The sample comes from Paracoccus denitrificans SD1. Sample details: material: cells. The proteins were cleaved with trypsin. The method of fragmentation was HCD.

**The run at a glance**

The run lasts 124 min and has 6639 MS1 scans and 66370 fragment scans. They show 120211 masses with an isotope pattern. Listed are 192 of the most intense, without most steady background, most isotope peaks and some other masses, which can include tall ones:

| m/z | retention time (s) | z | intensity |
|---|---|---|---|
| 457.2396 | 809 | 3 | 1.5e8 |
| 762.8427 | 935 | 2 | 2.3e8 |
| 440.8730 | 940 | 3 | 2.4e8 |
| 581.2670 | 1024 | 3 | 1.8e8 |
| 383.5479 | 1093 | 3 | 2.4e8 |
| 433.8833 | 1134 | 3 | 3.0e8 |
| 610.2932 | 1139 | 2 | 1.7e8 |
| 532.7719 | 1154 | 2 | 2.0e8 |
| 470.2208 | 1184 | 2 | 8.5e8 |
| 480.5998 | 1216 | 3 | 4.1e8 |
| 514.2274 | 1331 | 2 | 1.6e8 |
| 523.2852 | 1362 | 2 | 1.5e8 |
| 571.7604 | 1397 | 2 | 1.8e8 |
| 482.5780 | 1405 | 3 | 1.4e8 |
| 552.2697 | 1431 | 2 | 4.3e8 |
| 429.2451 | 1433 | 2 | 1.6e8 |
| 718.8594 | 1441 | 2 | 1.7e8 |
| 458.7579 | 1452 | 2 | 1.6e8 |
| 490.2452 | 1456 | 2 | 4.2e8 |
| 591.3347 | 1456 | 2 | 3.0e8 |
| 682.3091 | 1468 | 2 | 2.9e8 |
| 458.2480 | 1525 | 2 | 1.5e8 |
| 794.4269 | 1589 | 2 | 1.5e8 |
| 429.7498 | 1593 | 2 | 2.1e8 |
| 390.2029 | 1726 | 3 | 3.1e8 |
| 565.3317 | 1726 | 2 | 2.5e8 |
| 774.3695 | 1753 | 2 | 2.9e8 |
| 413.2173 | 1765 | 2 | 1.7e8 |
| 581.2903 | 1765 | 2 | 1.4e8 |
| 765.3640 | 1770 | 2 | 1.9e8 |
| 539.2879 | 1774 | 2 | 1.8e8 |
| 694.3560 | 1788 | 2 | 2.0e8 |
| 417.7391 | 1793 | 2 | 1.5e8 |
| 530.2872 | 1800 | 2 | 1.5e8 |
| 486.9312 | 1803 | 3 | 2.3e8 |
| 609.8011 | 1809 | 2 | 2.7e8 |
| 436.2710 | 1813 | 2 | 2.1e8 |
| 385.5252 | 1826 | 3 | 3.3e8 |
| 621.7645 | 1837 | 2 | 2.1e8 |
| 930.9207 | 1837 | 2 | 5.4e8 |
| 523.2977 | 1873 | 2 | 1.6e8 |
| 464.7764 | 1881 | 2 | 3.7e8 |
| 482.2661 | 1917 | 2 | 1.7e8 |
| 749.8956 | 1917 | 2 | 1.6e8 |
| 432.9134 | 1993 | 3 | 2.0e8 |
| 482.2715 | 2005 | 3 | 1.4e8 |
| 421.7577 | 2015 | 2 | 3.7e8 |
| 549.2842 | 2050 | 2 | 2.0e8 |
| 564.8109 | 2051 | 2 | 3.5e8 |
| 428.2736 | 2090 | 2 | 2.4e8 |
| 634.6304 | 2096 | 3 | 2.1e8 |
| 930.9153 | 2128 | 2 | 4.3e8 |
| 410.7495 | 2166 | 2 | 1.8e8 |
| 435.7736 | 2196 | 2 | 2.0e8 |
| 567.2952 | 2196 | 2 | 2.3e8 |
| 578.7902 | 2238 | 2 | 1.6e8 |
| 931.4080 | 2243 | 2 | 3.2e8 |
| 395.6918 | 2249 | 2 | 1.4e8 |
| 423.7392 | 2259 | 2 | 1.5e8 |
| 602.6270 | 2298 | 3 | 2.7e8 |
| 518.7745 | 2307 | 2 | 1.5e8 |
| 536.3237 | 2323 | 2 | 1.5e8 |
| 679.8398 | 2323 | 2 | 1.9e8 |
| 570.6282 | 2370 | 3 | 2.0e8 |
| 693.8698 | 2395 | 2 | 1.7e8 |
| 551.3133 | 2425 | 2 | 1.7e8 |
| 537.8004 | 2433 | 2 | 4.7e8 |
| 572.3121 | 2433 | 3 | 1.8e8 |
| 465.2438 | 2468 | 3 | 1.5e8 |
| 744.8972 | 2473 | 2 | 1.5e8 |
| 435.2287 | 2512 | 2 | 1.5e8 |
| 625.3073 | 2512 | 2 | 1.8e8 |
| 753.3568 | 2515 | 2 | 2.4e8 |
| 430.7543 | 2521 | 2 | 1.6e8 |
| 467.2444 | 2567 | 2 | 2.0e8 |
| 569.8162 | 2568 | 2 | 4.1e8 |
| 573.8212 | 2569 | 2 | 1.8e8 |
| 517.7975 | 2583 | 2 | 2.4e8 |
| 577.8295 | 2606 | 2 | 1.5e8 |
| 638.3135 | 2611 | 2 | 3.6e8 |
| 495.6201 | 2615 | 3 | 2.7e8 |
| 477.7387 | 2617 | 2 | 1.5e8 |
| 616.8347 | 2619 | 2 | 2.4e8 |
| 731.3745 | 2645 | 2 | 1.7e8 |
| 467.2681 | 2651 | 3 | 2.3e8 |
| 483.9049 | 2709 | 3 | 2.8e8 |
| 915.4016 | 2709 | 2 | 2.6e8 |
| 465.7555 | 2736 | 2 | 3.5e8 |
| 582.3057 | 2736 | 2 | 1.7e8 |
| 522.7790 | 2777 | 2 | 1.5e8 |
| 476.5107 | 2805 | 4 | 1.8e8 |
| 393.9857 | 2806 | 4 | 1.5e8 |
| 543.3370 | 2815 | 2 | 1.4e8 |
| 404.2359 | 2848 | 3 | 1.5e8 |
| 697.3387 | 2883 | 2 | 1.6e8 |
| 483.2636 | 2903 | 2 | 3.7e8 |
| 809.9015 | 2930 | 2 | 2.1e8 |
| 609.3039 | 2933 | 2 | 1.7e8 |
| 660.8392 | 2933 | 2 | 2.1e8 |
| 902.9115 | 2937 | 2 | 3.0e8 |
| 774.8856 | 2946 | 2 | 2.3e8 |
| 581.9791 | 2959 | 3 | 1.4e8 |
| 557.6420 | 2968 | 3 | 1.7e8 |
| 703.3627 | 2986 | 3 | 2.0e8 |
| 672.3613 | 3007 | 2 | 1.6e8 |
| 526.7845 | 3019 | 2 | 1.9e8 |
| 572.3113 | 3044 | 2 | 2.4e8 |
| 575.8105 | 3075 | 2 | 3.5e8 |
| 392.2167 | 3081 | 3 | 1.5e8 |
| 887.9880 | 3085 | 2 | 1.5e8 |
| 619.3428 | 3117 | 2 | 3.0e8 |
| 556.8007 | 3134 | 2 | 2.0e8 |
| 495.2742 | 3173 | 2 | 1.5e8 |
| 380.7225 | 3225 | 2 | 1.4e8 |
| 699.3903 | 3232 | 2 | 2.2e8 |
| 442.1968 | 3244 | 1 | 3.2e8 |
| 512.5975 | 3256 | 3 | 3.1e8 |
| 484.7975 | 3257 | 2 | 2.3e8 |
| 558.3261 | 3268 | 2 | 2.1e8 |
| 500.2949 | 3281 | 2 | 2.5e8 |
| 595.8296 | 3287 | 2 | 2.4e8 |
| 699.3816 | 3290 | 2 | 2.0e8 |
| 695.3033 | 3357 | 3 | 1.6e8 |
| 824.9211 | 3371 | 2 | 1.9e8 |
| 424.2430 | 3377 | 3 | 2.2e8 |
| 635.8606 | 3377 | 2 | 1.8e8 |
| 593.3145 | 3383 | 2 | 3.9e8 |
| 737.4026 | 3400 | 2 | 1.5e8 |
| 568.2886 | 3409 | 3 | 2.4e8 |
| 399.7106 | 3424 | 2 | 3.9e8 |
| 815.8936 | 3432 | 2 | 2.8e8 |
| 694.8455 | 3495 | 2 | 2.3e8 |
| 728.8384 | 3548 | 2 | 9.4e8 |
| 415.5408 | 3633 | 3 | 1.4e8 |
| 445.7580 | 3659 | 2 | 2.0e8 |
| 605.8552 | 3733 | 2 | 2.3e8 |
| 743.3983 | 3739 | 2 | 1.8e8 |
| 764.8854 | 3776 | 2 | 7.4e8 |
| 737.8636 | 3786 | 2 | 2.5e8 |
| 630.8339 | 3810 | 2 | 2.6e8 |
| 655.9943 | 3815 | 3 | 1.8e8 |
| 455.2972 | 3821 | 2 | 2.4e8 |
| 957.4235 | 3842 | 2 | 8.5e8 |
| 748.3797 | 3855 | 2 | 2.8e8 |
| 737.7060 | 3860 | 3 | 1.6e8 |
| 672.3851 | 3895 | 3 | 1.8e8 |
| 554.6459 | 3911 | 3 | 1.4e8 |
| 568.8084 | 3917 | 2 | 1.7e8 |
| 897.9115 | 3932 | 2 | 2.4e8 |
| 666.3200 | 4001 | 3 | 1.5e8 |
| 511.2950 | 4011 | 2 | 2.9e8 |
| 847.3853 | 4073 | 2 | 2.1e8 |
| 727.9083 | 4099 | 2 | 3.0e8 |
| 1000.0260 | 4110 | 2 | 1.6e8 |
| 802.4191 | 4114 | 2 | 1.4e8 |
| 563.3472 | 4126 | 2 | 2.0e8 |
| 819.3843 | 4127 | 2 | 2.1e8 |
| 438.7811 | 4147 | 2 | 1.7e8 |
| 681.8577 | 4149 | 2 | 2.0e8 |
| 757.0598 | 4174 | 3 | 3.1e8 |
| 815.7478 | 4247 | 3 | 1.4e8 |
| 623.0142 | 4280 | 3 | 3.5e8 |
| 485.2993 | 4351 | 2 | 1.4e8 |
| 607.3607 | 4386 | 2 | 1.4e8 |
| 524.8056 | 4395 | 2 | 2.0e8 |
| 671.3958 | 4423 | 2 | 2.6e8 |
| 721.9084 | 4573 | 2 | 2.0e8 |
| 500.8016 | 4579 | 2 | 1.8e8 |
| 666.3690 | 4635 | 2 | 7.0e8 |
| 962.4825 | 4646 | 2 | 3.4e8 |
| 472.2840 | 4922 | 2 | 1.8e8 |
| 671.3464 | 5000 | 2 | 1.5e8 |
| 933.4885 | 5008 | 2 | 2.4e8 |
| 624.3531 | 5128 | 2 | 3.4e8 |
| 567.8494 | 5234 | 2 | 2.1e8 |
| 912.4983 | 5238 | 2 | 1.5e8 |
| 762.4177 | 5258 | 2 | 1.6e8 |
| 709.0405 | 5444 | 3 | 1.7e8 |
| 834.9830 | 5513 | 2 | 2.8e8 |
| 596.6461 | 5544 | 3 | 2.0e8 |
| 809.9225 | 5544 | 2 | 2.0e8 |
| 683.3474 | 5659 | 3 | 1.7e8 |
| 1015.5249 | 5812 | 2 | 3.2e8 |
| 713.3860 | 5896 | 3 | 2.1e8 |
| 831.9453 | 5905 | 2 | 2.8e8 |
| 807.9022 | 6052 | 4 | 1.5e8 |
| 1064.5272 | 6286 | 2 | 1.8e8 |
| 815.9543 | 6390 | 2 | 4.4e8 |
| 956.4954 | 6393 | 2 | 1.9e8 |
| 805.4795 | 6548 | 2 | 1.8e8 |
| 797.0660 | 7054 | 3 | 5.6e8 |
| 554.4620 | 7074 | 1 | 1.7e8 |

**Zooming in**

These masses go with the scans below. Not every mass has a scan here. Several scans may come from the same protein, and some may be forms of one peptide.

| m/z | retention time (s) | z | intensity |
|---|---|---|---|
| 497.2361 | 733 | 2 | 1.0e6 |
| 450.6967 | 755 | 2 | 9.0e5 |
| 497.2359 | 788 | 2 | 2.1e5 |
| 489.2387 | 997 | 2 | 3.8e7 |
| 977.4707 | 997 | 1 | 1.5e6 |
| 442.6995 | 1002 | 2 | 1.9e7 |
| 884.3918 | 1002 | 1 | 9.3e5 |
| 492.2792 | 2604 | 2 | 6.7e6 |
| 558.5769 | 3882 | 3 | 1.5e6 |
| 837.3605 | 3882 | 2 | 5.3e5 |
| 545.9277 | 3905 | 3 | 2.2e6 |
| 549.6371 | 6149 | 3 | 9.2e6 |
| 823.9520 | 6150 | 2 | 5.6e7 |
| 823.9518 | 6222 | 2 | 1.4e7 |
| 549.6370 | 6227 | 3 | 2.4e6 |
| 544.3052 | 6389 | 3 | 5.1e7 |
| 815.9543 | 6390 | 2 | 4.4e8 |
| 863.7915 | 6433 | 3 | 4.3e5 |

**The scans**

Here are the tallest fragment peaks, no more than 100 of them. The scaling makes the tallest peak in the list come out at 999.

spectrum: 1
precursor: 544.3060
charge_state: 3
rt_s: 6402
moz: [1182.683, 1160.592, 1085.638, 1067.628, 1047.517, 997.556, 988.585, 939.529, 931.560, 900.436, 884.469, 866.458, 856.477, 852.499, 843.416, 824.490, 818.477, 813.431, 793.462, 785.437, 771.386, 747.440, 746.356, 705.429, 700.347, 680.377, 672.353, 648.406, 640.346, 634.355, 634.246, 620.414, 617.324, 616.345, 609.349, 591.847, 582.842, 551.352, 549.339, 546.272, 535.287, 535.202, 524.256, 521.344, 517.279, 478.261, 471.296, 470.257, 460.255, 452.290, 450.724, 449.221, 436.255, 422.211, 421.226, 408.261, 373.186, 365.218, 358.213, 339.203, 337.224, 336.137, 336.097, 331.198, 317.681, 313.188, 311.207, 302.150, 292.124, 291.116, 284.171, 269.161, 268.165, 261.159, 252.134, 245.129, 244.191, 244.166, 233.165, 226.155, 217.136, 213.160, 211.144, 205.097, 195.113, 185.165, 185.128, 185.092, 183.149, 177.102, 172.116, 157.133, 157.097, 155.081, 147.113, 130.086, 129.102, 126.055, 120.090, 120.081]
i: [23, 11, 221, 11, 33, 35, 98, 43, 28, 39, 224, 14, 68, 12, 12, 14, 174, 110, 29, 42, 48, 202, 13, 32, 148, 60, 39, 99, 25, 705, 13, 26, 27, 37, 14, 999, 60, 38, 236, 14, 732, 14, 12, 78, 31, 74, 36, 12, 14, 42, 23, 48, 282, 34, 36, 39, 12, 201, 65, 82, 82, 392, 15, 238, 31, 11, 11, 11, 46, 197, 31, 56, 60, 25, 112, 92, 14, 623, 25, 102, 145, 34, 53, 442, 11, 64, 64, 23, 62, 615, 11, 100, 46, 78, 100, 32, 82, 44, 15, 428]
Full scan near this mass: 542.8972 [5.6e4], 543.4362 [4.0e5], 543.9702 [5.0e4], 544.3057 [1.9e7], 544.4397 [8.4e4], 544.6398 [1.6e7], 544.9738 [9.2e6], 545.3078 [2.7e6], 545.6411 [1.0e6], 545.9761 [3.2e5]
Assigned peaks: y1 (147.113) | y2 (244.166) | y3 (331.198) | y4 (478.261) | y5 (535.287) | y6 (634.355) | y6++ (317.681) | y7 (747.440) | y8 (818.477) | y9 (931.560) | y10 (988.585) | y11 (1085.638) | y12 (1182.683) | y12++ (591.847) | b2 (205.097) | b3 (336.137) | b4 (449.221) | b5 (546.272) | b7 (700.347) | b8 (813.431) | b9 (884.469) | b10 (997.556) | y1-H2O (129.102) | y1-NH3 (130.086) | y2-H2O (226.155) | y3-H2O (313.188) | y3-H2O++ (157.097) | y4-H2O (460.255) | y5-H2O (517.279) | y6-H2O (616.345) | y6-NH3 (617.324) | y7-H2O++ (365.218) | y11-H2O (1067.628) | y12-H2O++ (582.842) | b9-H2O (866.458) | a2 (177.102) | a4 (421.226) | a7 (672.353) | a8 (785.437) | a9 (856.477) | int PG (155.081) | int LA-CO (157.133) | int LP-CO (183.149) | int SP (185.092) | int LA (185.128) | int IV-CO (185.165) | int PP (195.113) | int LP (211.144) | int IV (213.160) | int ML-CO (217.136) | int ML (245.129) | int PPG (252.134) | int PGL (268.165) | int PGLA (339.203) | int PPGLA (436.255) | int PPGLAI (549.339) | int PGLAIV (551.352) | imm. F (120.081)
Top candidate: GFMLPPGLAIVGFSPK
Chance of being right: 99%
Other candidates: -
Source protein: L-aspartate--glyoxylate aminotransferase (bhcA, A1B8Z3)

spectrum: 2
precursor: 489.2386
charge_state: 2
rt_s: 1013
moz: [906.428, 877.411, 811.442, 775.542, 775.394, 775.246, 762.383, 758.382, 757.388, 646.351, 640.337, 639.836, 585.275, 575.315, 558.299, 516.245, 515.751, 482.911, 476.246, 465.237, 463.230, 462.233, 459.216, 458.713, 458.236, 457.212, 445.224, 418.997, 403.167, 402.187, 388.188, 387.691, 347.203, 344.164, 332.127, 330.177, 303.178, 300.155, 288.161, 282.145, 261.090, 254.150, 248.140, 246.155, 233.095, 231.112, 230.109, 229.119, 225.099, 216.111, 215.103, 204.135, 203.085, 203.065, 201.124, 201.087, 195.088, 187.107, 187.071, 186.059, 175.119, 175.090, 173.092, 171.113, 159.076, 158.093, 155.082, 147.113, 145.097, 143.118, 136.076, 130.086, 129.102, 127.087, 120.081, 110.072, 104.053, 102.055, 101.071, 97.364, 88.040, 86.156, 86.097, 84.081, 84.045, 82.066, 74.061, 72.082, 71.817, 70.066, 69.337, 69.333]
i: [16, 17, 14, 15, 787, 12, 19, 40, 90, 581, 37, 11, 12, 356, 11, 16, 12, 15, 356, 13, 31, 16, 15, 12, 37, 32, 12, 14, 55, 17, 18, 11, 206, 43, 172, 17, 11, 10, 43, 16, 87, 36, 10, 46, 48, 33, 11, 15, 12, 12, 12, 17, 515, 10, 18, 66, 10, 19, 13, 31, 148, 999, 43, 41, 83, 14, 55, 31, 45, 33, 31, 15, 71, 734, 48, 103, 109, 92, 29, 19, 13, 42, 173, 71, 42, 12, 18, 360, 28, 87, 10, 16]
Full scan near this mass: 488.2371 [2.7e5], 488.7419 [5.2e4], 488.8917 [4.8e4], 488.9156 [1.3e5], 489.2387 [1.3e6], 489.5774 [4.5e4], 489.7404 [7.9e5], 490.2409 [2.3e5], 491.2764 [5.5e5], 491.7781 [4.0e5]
Assigned peaks: y1 (175.119) | y2 (246.155) | y3 (347.203) | y4 (476.246) | y5 (575.315) | y5++ (288.161) | y6 (646.351) | y7 (775.394) | y8 (906.428) | b2 (203.085) | b3 (332.127) | b4 (403.167) | y1-NH3 (158.093) | y3-NH3 (330.177) | y4-H2O (458.236) | y4-NH3 (459.216) | y7-H2O (757.388) | a2 (175.090) | int AV-CO (143.118) | int TA-CO (145.097) | int TA-H2O (155.082) | int AV (171.113) | int TA (173.092) | int EA (201.087) | int VE-CO (201.124) | int VE (229.119) | int ME-CO (233.095) | int ME (261.090) | int EAV-H2O (282.145) | int EAV (300.155) | imm. V (72.082) | imm. T (74.061) | imm. E-H2O (84.045) | imm. E (102.055) | imm. M (104.053)
Top candidate: AMEAVETAR
Chance of being right: 99%
Other candidates: -
Source protein: L-aspartate--glyoxylate aminotransferase (bhcA, A1B8Z3)

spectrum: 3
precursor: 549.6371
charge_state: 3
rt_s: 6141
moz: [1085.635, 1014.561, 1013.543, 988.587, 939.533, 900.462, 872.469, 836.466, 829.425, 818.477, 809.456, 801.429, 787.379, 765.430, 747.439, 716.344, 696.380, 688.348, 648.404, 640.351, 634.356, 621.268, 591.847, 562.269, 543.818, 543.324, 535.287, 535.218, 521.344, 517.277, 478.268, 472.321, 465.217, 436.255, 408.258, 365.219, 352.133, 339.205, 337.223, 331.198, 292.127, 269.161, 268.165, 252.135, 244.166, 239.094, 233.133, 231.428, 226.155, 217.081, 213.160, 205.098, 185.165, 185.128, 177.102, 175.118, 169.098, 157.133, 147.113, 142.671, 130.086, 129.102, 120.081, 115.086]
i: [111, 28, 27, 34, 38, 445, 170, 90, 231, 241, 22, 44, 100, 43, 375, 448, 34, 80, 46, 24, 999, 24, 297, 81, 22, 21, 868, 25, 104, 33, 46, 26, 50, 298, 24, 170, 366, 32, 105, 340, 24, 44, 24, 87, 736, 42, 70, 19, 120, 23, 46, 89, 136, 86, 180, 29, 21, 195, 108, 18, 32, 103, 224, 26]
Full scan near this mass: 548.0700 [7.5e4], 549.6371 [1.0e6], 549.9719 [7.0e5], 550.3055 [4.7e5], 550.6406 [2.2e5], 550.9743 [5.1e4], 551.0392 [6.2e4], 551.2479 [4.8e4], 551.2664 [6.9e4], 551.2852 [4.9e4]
Against scan 1, the neutral mass is about 15.99 Da heavier. Recurring here: that scan's y4, y5, y6, y7, y8, y10, y11 and y12++. Shifted by that mass: scan 1's b3 to 352.133, b4 to 465.217, b5 to 562.269, b7 to 716.344, b8 to 829.425.
Assigned peaks: y1 (147.113) | y2 (244.166) | y3 (331.198) | y4 (478.268) | y5 (535.287) | y6 (634.356) | y7 (747.439) | y8 (818.477) | y10 (988.587) | y11 (1085.635) | y11++ (543.324) | y12++ (591.847) | b2 (205.098) | b3 (352.133) | b4 (465.217) | b5 (562.269) | b7 (716.344) | b8 (829.425) | b9 (900.462) | b10 (1013.543) | y1-H2O (129.102) | y1-NH3 (130.086) | y2-H2O (226.155) | y5-H2O (517.277) | y7-H2O++ (365.219) | b8-CH4SO (765.430) | b9-CH4SO (836.466) | a2 (177.102) | a7 (688.348) | a8 (801.429) | a9 (872.469) | int LA-CO (157.133) | int LA (185.128) | int IV-CO (185.165) | int IV (213.160) | int PPG (252.135) | int PGL (268.165) | int GFS (292.127) | int PGLA (339.205) | int PPGLA (436.255) | imm. F (120.081)
Top candidate: GFM(+15.99)LPPGLAIVGFSPK
Chance of being right: 99%
Other candidates: -
Source protein: L-aspartate--glyoxylate aminotransferase (bhcA, A1B8Z3)

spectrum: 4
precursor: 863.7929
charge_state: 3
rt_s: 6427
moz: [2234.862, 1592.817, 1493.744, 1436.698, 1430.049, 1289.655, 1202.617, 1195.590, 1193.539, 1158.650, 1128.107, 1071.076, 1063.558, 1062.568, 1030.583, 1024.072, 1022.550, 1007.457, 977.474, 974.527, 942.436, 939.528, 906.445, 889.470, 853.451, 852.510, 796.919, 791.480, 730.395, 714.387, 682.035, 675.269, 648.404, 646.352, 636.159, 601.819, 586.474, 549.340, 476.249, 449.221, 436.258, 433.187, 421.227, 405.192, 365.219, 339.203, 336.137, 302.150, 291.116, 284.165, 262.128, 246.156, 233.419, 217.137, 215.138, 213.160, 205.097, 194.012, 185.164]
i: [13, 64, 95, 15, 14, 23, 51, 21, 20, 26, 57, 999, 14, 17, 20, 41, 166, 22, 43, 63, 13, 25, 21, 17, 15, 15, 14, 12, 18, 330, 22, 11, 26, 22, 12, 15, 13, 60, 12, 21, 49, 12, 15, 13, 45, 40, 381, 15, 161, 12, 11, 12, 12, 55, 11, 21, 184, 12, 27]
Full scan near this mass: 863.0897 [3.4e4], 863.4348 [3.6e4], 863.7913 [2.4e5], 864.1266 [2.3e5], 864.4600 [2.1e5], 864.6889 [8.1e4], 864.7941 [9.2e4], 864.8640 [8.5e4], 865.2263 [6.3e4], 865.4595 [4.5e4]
Against scan 1, this peptide measures about 958.46 Da heavier. Shared peaks include that scan's b2, b3 and b4. Moved by the same mass, divided by the ion's charge: scan 1's y2 to 1202.617 (y11 here), y3 to 1289.655 (y12 here), y5 to 1493.744 (y14 here), y6 to 1592.817 (y15 here), y6++ to 796.919 (y15++ here).
Assigned peaks: y2 (246.156) | y4 (476.249) | y6 (646.352) | y8 (906.445) | y9 (977.474) | y11 (1202.617) | y11++ (601.819) | y12 (1289.655) | y14 (1493.744) | y15 (1592.817) | y15++ (796.919) | y16++ (853.451) | y20++ (1022.550) | y21++ (1071.076) | b2 (205.097) | b3 (336.137) | b4 (449.221) | y21-NH3++ (1062.568) | a4 (421.227) | int IV-CO (185.164) | int IV (213.160) | int PGLA (339.203) | int LPPG (365.219) | int PPGLA (436.258) | int PPGLAI (549.340)
Top candidate: GFMLPPGLAIVGFSPKAMEAVETAR
Chance of being right: 99%
Other candidates: -
Source protein: L-aspartate--glyoxylate aminotransferase (bhcA, A1B8Z3)

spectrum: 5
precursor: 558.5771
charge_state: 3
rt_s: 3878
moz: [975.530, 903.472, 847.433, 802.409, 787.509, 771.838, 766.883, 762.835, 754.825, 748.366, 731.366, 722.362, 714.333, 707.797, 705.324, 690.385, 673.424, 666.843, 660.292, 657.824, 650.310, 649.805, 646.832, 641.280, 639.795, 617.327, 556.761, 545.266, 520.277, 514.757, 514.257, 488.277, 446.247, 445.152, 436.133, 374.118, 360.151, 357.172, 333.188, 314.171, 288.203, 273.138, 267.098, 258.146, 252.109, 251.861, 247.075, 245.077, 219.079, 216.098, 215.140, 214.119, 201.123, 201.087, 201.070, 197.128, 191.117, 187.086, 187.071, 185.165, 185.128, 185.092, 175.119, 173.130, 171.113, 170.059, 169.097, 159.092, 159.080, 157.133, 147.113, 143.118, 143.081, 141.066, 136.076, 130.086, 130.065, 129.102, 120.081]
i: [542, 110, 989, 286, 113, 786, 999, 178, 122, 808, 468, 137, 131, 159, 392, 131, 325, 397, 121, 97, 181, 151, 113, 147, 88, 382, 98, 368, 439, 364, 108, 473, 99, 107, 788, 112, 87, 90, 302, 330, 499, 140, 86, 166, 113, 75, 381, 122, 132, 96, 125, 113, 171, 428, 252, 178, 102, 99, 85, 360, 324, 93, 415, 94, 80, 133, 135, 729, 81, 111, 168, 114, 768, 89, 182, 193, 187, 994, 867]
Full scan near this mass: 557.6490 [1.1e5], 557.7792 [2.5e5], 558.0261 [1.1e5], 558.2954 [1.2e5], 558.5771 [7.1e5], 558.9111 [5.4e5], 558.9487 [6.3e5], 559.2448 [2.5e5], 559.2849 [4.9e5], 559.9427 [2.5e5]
Assigned peaks: y1 (147.113) | y5 (520.277) | y7 (690.385) | y11++ (556.761) | y12++ (649.805) | y13++ (714.333) | y14++ (771.838) | b2 (247.075) | y1-H2O (129.102) | y1-NH3 (130.086) | y2-NH3 (258.146) | y13-H2O++ (705.324) | y14-H2O++ (762.835) | a2 (219.079) | imm. W (159.092) | y12++ iso1 (650.310)
Top candidate: MDEWGVDIAVTGSQK, carrying a calcium ion in place of two protons (+37.947 Da) at an undetermined site
Chance of being right: 90%
Other candidates: -
Source protein: L-aspartate--glyoxylate aminotransferase (bhcA, A1B8Z3)

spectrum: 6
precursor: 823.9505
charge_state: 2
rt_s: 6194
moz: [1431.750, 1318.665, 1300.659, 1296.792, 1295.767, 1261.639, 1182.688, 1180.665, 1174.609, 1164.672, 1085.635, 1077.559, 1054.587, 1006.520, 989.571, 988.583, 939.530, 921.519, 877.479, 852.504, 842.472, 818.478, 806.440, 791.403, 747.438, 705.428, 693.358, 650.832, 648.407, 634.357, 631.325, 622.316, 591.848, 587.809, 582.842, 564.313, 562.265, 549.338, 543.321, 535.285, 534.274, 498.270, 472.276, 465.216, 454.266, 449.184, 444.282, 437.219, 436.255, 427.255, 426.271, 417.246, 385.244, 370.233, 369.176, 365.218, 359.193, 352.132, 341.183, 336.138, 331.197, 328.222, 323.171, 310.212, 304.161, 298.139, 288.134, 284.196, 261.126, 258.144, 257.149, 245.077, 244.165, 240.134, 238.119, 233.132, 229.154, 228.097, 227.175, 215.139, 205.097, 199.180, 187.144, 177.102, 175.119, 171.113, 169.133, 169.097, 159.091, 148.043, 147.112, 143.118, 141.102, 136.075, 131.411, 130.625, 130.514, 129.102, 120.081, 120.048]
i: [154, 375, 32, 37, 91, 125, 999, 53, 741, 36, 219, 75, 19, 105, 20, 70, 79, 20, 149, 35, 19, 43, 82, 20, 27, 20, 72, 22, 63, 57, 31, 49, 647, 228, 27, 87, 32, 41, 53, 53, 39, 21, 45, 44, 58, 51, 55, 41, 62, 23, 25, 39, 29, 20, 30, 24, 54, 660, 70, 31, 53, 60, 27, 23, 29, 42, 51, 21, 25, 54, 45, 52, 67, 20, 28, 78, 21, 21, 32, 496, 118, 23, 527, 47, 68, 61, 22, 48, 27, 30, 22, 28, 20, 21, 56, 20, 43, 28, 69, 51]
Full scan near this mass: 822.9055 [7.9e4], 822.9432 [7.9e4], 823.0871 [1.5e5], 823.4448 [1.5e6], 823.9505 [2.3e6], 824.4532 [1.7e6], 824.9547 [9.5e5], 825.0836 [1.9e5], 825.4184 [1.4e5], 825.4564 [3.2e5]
The same neutral mass as scan 3, at another charge. Recurring here: scan 3's y5, y6, y7, y8, y10, y11, y11++ and y12++.
Assigned peaks: y1 (147.112) | y2 (244.165) | y3 (331.197) | y5 (535.285) | y6 (634.357) | y7 (747.438) | y8 (818.478) | y10 (988.583) | y11 (1085.635) | y11++ (543.321) | y12 (1182.688) | y12++ (591.848) | y13 (1295.767) | b2 (205.097) | b3 (352.132) | b4 (465.216) | b5 (562.265) | y1-H2O (129.102) | y12-H2O (1164.672) | y12-H2O++ (582.842) | b3-CH4SO (288.134) | b5-CH4SO (498.270) | a2 (177.102) | a4 (437.219) | a5 (534.274) | int AIV (284.196) | int LPPG (365.218) | int PPGLA (436.255) | int PPGLAI (549.338) | imm. F (120.081)
Top candidate: GFM(+15.99)LPPGLAIVGFSPK
Chance of being right: 99%
Other candidates: -
Source protein: L-aspartate--glyoxylate aminotransferase (bhcA, A1B8Z3)
Probable second peptide in the scan: TLLGSPAEALEFLER/2 at m/z 823.44, with y1 (175.119) | b2 (215.139) | y2 (304.161) | b3 (328.222) | b4 (385.244) | y3 (417.246) | b5 (472.276) | y4 (564.313) | y5 (693.358) | y6 (806.440) | y7 (877.479) | y8 (1006.520) | y9 (1077.559) | y10 (1174.609) | y11 (1261.639) | y12 (1318.665) | y13 (1431.750)

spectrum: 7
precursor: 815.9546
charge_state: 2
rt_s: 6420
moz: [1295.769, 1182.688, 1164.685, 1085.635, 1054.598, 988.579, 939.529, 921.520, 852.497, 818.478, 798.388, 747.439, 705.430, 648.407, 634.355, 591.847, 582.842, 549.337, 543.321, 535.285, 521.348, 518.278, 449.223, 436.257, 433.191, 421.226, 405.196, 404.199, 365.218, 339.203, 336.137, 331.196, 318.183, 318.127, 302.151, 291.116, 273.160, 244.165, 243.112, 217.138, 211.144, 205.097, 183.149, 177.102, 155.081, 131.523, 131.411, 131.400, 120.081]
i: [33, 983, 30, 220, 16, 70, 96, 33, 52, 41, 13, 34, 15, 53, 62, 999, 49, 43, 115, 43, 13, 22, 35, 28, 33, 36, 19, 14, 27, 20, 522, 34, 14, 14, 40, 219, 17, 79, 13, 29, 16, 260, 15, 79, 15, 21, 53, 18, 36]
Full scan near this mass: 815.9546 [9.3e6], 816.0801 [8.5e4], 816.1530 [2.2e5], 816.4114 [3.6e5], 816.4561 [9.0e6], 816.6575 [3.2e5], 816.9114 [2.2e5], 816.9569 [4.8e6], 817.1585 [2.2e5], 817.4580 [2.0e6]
Same neutral mass as scan 1, at another charge and at about the same time. Recurring here: scan 1's y5, y6, y7, y8, y10, y11, y12 and y12++.
Assigned peaks: y2 (244.165) | y3 (331.196) | y5 (535.285) | y6 (634.355) | y7 (747.439) | y8 (818.478) | y10 (988.579) | y11 (1085.635) | y11++ (543.321) | y12 (1182.688) | y12++ (591.847) | y13 (1295.769) | b2 (205.097) | b3 (336.137) | b4 (449.223) | y12-H2O (1164.685) | y12-H2O++ (582.842) | b3-H2O (318.127) | a2 (177.102) | a4 (421.226) | int PG (155.081) | int LP-CO (183.149) | int LP (211.144) | int PGLA (339.203) | int LPPG (365.218) | int PPGLA (436.257) | int PPGLAI (549.337) | imm. F (120.081)
Top candidate: GFMLPPGLAIVGFSPK
Chance of being right: 99%
Other candidates: -
Source protein: L-aspartate--glyoxylate aminotransferase (bhcA, A1B8Z3)

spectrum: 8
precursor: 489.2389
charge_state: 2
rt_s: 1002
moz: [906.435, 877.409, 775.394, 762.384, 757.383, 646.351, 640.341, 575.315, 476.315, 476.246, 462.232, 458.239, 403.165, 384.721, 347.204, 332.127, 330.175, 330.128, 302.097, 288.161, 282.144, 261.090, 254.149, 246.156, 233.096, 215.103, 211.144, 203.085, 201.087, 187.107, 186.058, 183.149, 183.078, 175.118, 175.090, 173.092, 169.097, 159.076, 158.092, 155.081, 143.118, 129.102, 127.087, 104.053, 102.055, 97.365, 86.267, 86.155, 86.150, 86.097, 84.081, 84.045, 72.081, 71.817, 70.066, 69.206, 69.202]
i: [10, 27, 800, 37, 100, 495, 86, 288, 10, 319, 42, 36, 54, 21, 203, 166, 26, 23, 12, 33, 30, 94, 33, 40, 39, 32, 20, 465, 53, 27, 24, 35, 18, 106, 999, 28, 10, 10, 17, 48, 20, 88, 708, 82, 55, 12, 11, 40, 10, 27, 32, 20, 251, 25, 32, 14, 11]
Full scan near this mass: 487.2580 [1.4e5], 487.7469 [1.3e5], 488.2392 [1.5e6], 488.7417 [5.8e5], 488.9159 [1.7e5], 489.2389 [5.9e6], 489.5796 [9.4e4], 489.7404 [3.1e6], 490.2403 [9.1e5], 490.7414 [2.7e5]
Same precursor as scan 2 and at about the same time. The peaks in common include that scan's y2, y3, y4, y5, y5++, y6, y7 and y8.
Assigned peaks: y1 (175.118) | y2 (246.156) | y3 (347.204) | y4 (476.246) | y5 (575.315) | y5++ (288.161) | y6 (646.351) | y7 (775.394) | y8 (906.435) | b2 (203.085) | b3 (332.127) | b4 (403.165) | y1-NH3 (158.092) | y3-NH3 (330.175) | y4-H2O (458.239) | y7-H2O (757.383) | a2 (175.090) | int TA-H2O (155.081) | int TA (173.092) | int EA-H2O (183.078) | int EA (201.087) | int ME-CO (233.096) | int ME (261.090) | imm. V (72.081) | imm. E-H2O (84.045) | imm. E (102.055) | imm. M (104.053)
Top candidate: AMEAVETAR
Chance of being right: 99%
Other candidates: -
Source protein: L-aspartate--glyoxylate aminotransferase (bhcA, A1B8Z3)

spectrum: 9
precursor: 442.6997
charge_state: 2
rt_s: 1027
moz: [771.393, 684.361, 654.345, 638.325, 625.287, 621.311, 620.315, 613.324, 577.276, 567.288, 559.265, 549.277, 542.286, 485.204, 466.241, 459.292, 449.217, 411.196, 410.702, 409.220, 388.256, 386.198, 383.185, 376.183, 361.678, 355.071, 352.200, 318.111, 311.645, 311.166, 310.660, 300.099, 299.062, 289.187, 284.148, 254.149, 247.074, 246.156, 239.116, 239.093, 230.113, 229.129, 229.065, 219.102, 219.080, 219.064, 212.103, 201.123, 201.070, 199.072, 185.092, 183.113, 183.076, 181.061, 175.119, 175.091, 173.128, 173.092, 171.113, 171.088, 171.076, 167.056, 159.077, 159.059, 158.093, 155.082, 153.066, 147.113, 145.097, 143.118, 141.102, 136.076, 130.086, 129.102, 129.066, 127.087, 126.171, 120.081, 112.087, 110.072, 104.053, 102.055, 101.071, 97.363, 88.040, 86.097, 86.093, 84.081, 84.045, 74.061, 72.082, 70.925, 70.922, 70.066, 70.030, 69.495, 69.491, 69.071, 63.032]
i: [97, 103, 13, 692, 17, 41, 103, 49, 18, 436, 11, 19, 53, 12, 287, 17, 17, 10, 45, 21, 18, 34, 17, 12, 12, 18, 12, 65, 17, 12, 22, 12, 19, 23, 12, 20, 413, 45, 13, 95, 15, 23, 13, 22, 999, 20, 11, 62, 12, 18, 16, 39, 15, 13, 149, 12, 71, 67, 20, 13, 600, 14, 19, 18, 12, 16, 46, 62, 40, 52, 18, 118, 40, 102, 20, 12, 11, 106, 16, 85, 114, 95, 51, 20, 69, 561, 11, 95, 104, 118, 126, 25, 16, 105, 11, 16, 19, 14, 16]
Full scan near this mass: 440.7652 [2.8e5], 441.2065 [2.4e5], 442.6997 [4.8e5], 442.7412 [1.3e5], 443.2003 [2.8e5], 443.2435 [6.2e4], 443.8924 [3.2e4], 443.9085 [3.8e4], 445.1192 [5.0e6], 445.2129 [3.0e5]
Assigned peaks: y1 (175.119) | y2 (246.156) | y3 (409.220) | y4 (466.241) | y5 (567.288) | y5++ (284.148) | y6 (638.325) | b2 (247.074) | b3 (318.111) | y1-NH3 (158.093) | y2-NH3 (229.129) | y4-NH3 (449.217) | y5-H2O (549.277) | y6-H2O (620.315) | y6-H2O++ (310.660) | y7-H2O++ (376.183) | b2-H2O (229.065) | b3-H2O (300.099) | a1 (88.040) | a2 (219.080) | int AT-CO (145.097) | int AT-H2O (155.082) | int TG (159.077) | int AT (173.092) | int ATG-H2O (212.103) | int ATG (230.113) | imm. T (74.061) | imm. M (104.053) | imm. R-NH3 (112.087) | imm. Y (136.076)
Top candidate: DMATGYAR
Chance of being right: 99%
Other candidates: -
Source protein: L-aspartate--glyoxylate aminotransferase (bhcA, A1B8Z3)

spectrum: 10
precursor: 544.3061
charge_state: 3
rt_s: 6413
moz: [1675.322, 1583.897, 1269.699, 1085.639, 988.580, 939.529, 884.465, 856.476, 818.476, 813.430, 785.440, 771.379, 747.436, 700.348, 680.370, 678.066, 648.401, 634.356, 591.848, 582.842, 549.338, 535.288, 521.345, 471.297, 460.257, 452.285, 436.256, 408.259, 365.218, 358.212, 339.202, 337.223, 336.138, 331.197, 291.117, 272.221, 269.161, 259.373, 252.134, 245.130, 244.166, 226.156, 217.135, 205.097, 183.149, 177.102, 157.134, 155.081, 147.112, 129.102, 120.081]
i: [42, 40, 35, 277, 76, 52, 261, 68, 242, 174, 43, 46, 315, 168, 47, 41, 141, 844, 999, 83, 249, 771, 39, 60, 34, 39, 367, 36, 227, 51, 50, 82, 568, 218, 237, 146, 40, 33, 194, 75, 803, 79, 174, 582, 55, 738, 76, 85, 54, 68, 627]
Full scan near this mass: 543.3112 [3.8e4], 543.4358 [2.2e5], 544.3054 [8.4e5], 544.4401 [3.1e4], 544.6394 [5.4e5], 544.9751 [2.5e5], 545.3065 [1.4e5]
The same precursor as scan 1 and at about the same time. Shared peaks include that scan's y3, y5, y6, y7, y8, y10, y11 and y12++.
Assigned peaks: y1 (147.112) | y2 (244.166) | y3 (331.197) | y5 (535.288) | y6 (634.356) | y7 (747.436) | y8 (818.476) | y10 (988.580) | y11 (1085.639) | y12++ (591.848) | b2 (205.097) | b3 (336.138) | b7 (700.348) | b8 (813.430) | b9 (884.465) | y1-H2O (129.102) | y2-H2O (226.156) | y4-H2O (460.257) | y7-H2O++ (365.218) | y12-H2O++ (582.842) | a2 (177.102) | a8 (785.440) | a9 (856.476) | int PG (155.081) | int ML-CO (217.135) | int ML (245.130) | int PPG (252.134) | int PGLA (339.202) | int PPGLA (436.256) | int PGLAI (452.285) | int PPGLAI (549.338) | imm. F (120.081)
Top candidate: GFMLPPGLAIVGFSPK
Chance of being right: 99%
Other candidates: -
Source protein: L-aspartate--glyoxylate aminotransferase (bhcA, A1B8Z3)

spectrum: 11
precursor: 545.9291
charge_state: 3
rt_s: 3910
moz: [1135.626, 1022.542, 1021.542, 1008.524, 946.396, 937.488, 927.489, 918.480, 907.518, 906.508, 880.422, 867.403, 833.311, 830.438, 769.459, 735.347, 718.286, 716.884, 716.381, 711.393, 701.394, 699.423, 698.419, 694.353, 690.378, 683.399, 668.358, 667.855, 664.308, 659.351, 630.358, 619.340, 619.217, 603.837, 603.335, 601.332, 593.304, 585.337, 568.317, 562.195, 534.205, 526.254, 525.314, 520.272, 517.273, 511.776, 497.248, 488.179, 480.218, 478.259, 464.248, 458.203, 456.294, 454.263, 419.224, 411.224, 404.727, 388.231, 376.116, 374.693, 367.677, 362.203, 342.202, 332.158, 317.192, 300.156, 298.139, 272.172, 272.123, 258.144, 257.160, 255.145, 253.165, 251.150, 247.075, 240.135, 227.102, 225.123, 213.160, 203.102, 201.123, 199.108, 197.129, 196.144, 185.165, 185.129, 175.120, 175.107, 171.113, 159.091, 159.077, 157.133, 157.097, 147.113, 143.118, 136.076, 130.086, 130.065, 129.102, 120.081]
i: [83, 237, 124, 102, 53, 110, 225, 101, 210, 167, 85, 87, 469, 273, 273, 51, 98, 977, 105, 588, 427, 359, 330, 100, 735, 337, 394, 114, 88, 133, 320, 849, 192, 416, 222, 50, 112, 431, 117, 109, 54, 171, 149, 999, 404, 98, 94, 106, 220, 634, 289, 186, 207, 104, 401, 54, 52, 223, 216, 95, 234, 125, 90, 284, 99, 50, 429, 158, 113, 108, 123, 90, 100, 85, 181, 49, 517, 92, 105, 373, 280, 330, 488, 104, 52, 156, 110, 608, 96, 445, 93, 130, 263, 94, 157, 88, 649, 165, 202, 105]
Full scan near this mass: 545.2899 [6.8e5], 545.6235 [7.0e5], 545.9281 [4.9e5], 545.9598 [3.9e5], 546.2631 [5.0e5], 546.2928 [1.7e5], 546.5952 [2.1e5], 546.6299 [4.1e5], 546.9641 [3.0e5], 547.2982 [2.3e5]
Compared with scan 5, this peptide measures about 37.94 Da lighter. Recurring here: that scan's b2, y1, y5 and y7.
Assigned peaks: y1 (147.113) | y3 (362.203) | y4 (419.224) | y5 (520.272) | y6 (619.340) | y7 (690.378) | y9 (918.480) | b2 (247.075) | b3 (376.116) | b4 (562.195) | b5 (619.217) | b6 (718.286) | b7 (833.311) | b8 (946.396) | y1-H2O (129.102) | y1-NH3 (130.086) | y2-H2O (257.160) | y2-NH3 (258.144) | y6-H2O (601.332) | a4 (534.205) | int GVD (272.123) | int DIA (300.156) | int WGVD (458.203) | int DEWG (488.179) | imm. W (159.091)
Top candidate: MDEWGVDIAVTGSQK
Chance of being right: 99%
Other candidates: -
Source protein: L-aspartate--glyoxylate aminotransferase (bhcA, A1B8Z3)
Probable second peptide in the scan: LRPASWPEALEAAAR/3 at m/z 546.63, with y1 (175.120) | y3 (317.192) | y4 (388.231) | y5 (517.273) | b5 (525.314) | y6 (630.358) | y7 (701.394) | b6 (711.393) | y8 (830.438) | y9 (927.489) | b8 (937.488) | b9 (1008.524)

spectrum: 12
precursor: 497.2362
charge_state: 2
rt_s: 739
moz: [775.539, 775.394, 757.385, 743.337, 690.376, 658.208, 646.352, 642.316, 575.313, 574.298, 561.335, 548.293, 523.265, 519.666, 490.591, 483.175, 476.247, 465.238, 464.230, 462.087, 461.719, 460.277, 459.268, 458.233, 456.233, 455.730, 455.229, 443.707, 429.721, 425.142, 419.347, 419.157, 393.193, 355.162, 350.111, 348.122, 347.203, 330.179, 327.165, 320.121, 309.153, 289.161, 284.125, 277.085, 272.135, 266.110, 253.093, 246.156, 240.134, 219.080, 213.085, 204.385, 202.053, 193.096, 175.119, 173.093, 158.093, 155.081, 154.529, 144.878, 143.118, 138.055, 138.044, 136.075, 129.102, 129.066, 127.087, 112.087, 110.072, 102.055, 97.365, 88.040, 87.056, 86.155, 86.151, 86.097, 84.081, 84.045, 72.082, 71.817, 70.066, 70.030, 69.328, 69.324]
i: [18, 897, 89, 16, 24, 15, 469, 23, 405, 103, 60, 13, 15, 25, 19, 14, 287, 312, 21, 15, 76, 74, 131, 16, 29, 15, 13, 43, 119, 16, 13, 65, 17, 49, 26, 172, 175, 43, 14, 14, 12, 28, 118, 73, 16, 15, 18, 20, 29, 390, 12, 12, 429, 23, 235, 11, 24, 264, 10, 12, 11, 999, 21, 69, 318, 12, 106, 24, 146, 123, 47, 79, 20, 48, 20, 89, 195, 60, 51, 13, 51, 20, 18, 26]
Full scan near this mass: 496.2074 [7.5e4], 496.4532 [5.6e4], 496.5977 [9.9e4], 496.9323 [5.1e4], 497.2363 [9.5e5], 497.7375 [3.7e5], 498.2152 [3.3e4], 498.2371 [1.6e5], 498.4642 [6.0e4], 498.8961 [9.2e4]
Relative to scan 8, this peptide measures about 15.99 Da heavier. The peaks in common include that scan's y1, y2, y3, y4, y5, y6 and y7. Moved by the same mass: that scan's b2 to 219.080, b3 to 348.122, b4 to 419.157.
Assigned peaks: y1 (175.119) | y2 (246.156) | y3 (347.203) | y4 (476.247) | y5 (575.313) | y6 (646.352) | y7 (775.394) | y8++ (461.719) | b2 (219.080) | b3 (348.122) | b4 (419.157) | y1-NH3 (158.093) | y3-NH3 (330.179) | y4-H2O (458.233) | y7-H2O (757.385) | y8-CH4SO++ (429.721) | b2-CH4SO (155.081) | b3-CH4SO (284.125) | b4-CH4SO (355.162) | p-CH4SO++ (465.238) | int TA (173.093) | int M(+15.99)E (277.085) | imm. V (72.082) | imm. E-H2O (84.045) | imm. E (102.055) | imm. R-NH3 (112.087)
Top candidate: AM(+15.99)EAVETAR
Chance of being right: 99%
Other candidates: -
Source protein: L-aspartate--glyoxylate aminotransferase (bhcA, A1B8Z3)

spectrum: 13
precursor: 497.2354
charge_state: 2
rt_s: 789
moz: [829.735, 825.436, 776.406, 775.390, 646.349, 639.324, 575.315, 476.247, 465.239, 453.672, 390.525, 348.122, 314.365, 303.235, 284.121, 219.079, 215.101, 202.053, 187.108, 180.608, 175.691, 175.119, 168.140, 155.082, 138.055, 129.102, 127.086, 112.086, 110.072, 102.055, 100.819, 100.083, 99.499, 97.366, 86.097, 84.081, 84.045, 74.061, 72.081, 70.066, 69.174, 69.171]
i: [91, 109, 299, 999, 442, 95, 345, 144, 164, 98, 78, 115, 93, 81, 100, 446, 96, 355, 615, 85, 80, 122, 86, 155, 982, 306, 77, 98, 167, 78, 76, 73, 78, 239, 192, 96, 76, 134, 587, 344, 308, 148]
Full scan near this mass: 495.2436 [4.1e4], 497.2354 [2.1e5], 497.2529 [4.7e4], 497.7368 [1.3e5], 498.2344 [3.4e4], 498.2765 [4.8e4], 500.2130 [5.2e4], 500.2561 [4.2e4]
The same precursor as scan 12. Shared peaks include scan 12's b2, b3, y1, y4, y5, y6 and y7.
Assigned peaks: y1 (175.119) | y4 (476.247) | y5 (575.315) | y6 (646.349) | y7 (775.390) | b2 (219.079) | b3 (348.122) | b2-CH4SO (155.082) | b3-CH4SO (284.121) | p-CH4SO++ (465.239) | imm. V (72.081) | imm. T (74.061) | imm. E-H2O (84.045) | imm. E (102.055) | imm. R-NH3 (112.086)
Top candidate: AM(+15.99)EAVETAR
Chance of being right: 99%
Other candidates: -
Source protein: L-aspartate--glyoxylate aminotransferase (bhcA, A1B8Z3)

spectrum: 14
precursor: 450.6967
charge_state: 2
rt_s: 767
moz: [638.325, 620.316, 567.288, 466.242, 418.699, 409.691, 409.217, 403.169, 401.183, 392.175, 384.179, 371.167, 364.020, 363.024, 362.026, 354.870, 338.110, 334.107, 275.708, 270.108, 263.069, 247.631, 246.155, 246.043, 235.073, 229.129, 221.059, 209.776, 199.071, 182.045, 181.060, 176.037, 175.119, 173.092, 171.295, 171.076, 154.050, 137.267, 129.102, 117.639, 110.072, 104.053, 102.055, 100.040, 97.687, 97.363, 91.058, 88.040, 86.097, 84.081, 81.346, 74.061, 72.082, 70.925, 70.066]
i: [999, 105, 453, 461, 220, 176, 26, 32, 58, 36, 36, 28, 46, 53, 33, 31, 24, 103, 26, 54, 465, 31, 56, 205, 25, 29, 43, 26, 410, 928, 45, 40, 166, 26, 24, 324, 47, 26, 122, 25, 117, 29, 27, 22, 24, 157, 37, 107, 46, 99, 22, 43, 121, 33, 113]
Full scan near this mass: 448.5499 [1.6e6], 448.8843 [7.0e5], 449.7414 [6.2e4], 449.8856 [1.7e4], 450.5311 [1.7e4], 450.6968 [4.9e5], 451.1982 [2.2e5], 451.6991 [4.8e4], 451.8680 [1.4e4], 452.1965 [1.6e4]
Against scan 9, the neutral mass is about 15.99 Da heavier. Recurring here: that scan's y1, y2, y3, y4, y5 and y6. Shifted by that mass: that scan's b2 to 263.069, b3 to 334.107.
Assigned peaks: y1 (175.119) | y2 (246.155) | y3 (409.217) | y4 (466.242) | y5 (567.288) | y6 (638.325) | b2 (263.069) | b3 (334.107) | y2-NH3 (229.129) | y6-H2O (620.316) | y7-H2O++ (384.179) | b2-CH4SO (199.071) | b3-CH4SO (270.108) | a1 (88.040) | a2 (235.073) | p-CH4SO++ (418.699) | int AT (173.092) | imm. T (74.061) | imm. M (104.053)
Top candidate: DM(+15.99)ATGYAR
Chance of being right: 99%
Other candidates: -
Source protein: L-aspartate--glyoxylate aminotransferase (bhcA, A1B8Z3)

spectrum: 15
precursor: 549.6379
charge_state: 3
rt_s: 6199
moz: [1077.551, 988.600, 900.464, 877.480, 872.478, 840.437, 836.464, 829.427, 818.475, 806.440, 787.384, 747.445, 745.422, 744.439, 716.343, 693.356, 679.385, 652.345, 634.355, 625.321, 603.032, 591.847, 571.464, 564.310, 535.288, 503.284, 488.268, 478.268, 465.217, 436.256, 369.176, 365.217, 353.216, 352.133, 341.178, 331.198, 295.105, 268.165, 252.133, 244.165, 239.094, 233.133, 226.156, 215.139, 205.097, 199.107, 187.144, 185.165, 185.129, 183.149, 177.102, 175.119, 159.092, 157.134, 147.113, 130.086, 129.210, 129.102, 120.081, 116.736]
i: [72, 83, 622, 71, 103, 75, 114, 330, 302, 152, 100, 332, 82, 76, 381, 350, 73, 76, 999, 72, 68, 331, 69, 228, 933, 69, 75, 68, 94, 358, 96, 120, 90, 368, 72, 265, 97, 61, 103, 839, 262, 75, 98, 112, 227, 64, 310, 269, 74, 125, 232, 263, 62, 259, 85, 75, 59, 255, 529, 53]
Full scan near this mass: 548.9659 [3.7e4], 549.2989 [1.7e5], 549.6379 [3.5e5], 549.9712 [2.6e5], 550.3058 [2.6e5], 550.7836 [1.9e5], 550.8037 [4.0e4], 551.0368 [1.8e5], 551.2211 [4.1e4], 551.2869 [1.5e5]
The same precursor as scan 3. Shared peaks include that scan's y2, y3, y4, y5, y6, y7, y8 and y12++.
Assigned peaks: y1 (147.113) | y2 (244.165) | y3 (331.198) | y4 (478.268) | y5 (535.288) | y6 (634.355) | y7 (747.445) | y8 (818.475) | y12++ (591.847) | b2 (205.097) | b3 (352.133) | b4 (465.217) | b7 (716.343) | b8 (829.427) | b9 (900.464) | y1-H2O (129.102) | y1-NH3 (130.086) | y2-H2O (226.156) | y7-H2O++ (365.217) | b7-CH4SO (652.345) | b9-CH4SO (836.464) | a2 (177.102) | int LA-CO (157.134) | int LA (185.129) | int PPG (252.133) | int PGL (268.165) | int PPGLA (436.256) | imm. F (120.081)
Top candidate: GFM(+15.99)LPPGLAIVGFSPK
Chance of being right: 99%
Other candidates: -
Source protein: L-aspartate--glyoxylate aminotransferase (bhcA, A1B8Z3)

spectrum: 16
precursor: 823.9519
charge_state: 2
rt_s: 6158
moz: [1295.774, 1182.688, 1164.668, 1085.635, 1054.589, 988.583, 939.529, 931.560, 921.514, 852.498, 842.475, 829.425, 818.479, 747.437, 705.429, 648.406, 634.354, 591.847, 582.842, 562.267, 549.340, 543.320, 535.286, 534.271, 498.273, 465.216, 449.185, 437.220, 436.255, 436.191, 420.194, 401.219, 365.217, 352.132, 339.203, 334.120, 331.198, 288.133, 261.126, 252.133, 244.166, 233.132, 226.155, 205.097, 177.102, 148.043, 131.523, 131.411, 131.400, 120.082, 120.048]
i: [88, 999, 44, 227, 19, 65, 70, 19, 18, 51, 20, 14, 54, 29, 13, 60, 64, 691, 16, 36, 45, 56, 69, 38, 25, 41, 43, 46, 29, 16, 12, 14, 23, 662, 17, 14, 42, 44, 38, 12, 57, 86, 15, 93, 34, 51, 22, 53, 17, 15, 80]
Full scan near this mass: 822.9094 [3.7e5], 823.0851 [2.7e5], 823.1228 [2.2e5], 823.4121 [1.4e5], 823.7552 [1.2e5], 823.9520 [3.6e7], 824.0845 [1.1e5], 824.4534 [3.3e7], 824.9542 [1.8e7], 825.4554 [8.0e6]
Same neutral mass as scan 3, at another charge and at about the same time. Recurring here: that scan's y5, y6, y7, y8, y10, y11, y11++ and y12++.
Assigned peaks: y2 (244.166) | y3 (331.198) | y5 (535.286) | y6 (634.354) | y7 (747.437) | y8 (818.479) | y9 (931.560) | y10 (988.583) | y11 (1085.635) | y11++ (543.320) | y12 (1182.688) | y12++ (591.847) | y13 (1295.774) | b2 (205.097) | b3 (352.132) | b4 (465.216) | b5 (562.267) | b8 (829.425) | y2-H2O (226.155) | y12-H2O (1164.668) | y12-H2O++ (582.842) | b3-CH4SO (288.133) | b3-H2O (334.120) | b4-CH4SO (401.219) | b5-CH4SO (498.273) | a2 (177.102) | a4 (437.220) | a5 (534.271) | int M(+15.99)L-CO (233.132) | int PPG (252.133) | int M(+15.99)L (261.126) | int PGLA (339.203) | int LPPG (365.217) | int PPGLA (436.255) | int PPGLAI (549.340) | imm. F (120.082)
Top candidate: GFM(+15.99)LPPGLAIVGFSPK
Chance of being right: 99%
Other candidates: -
Source protein: L-aspartate--glyoxylate aminotransferase (bhcA, A1B8Z3)

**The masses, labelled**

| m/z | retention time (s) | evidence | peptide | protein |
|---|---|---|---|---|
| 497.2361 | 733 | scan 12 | AM(+15.99)EAVETAR | bhcA |
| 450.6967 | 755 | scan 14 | DM(+15.99)ATGYAR | bhcA |
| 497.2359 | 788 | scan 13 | AM(+15.99)EAVETAR | bhcA |
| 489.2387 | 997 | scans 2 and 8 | AMEAVETAR | bhcA |
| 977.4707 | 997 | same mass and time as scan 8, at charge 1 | AMEAVETAR | bhcA |
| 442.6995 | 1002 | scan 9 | DMATGYAR | bhcA |
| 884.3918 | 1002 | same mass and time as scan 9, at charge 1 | DMATGYAR | bhcA |
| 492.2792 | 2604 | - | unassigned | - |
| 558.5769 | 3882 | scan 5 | MDEWGVDIAVTGSQK, carrying a calcium ion in place of two protons (+37.947 Da) at an undetermined site | bhcA |
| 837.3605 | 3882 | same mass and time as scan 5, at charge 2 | MDEWGVDIAVTGSQK with a calcium ion in place of two protons (+37.947 Da); the site is not settled | bhcA |
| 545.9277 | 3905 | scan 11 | MDEWGVDIAVTGSQK | bhcA |
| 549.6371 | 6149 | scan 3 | GFM(+15.99)LPPGLAIVGFSPK | bhcA |
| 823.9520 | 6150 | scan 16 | GFM(+15.99)LPPGLAIVGFSPK | bhcA |
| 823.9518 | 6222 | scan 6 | GFM(+15.99)LPPGLAIVGFSPK | bhcA |
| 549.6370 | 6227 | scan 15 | GFM(+15.99)LPPGLAIVGFSPK | bhcA |
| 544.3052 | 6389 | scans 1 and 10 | GFMLPPGLAIVGFSPK | bhcA |
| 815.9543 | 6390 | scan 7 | GFMLPPGLAIVGFSPK | bhcA |
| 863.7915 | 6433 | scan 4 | GFMLPPGLAIVGFSPKAMEAVETAR | bhcA |

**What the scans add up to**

- Scans 1, 2, 3, 4, 5, 6, 7, 8, 9, 10, 11, 12, 13, 14, 15 and 16: 5 peptides of L-aspartate--glyoxylate aminotransferase (bhcA, A1B8Z3). These scans cover residues 182-221 and 231-238 of its 396 residues.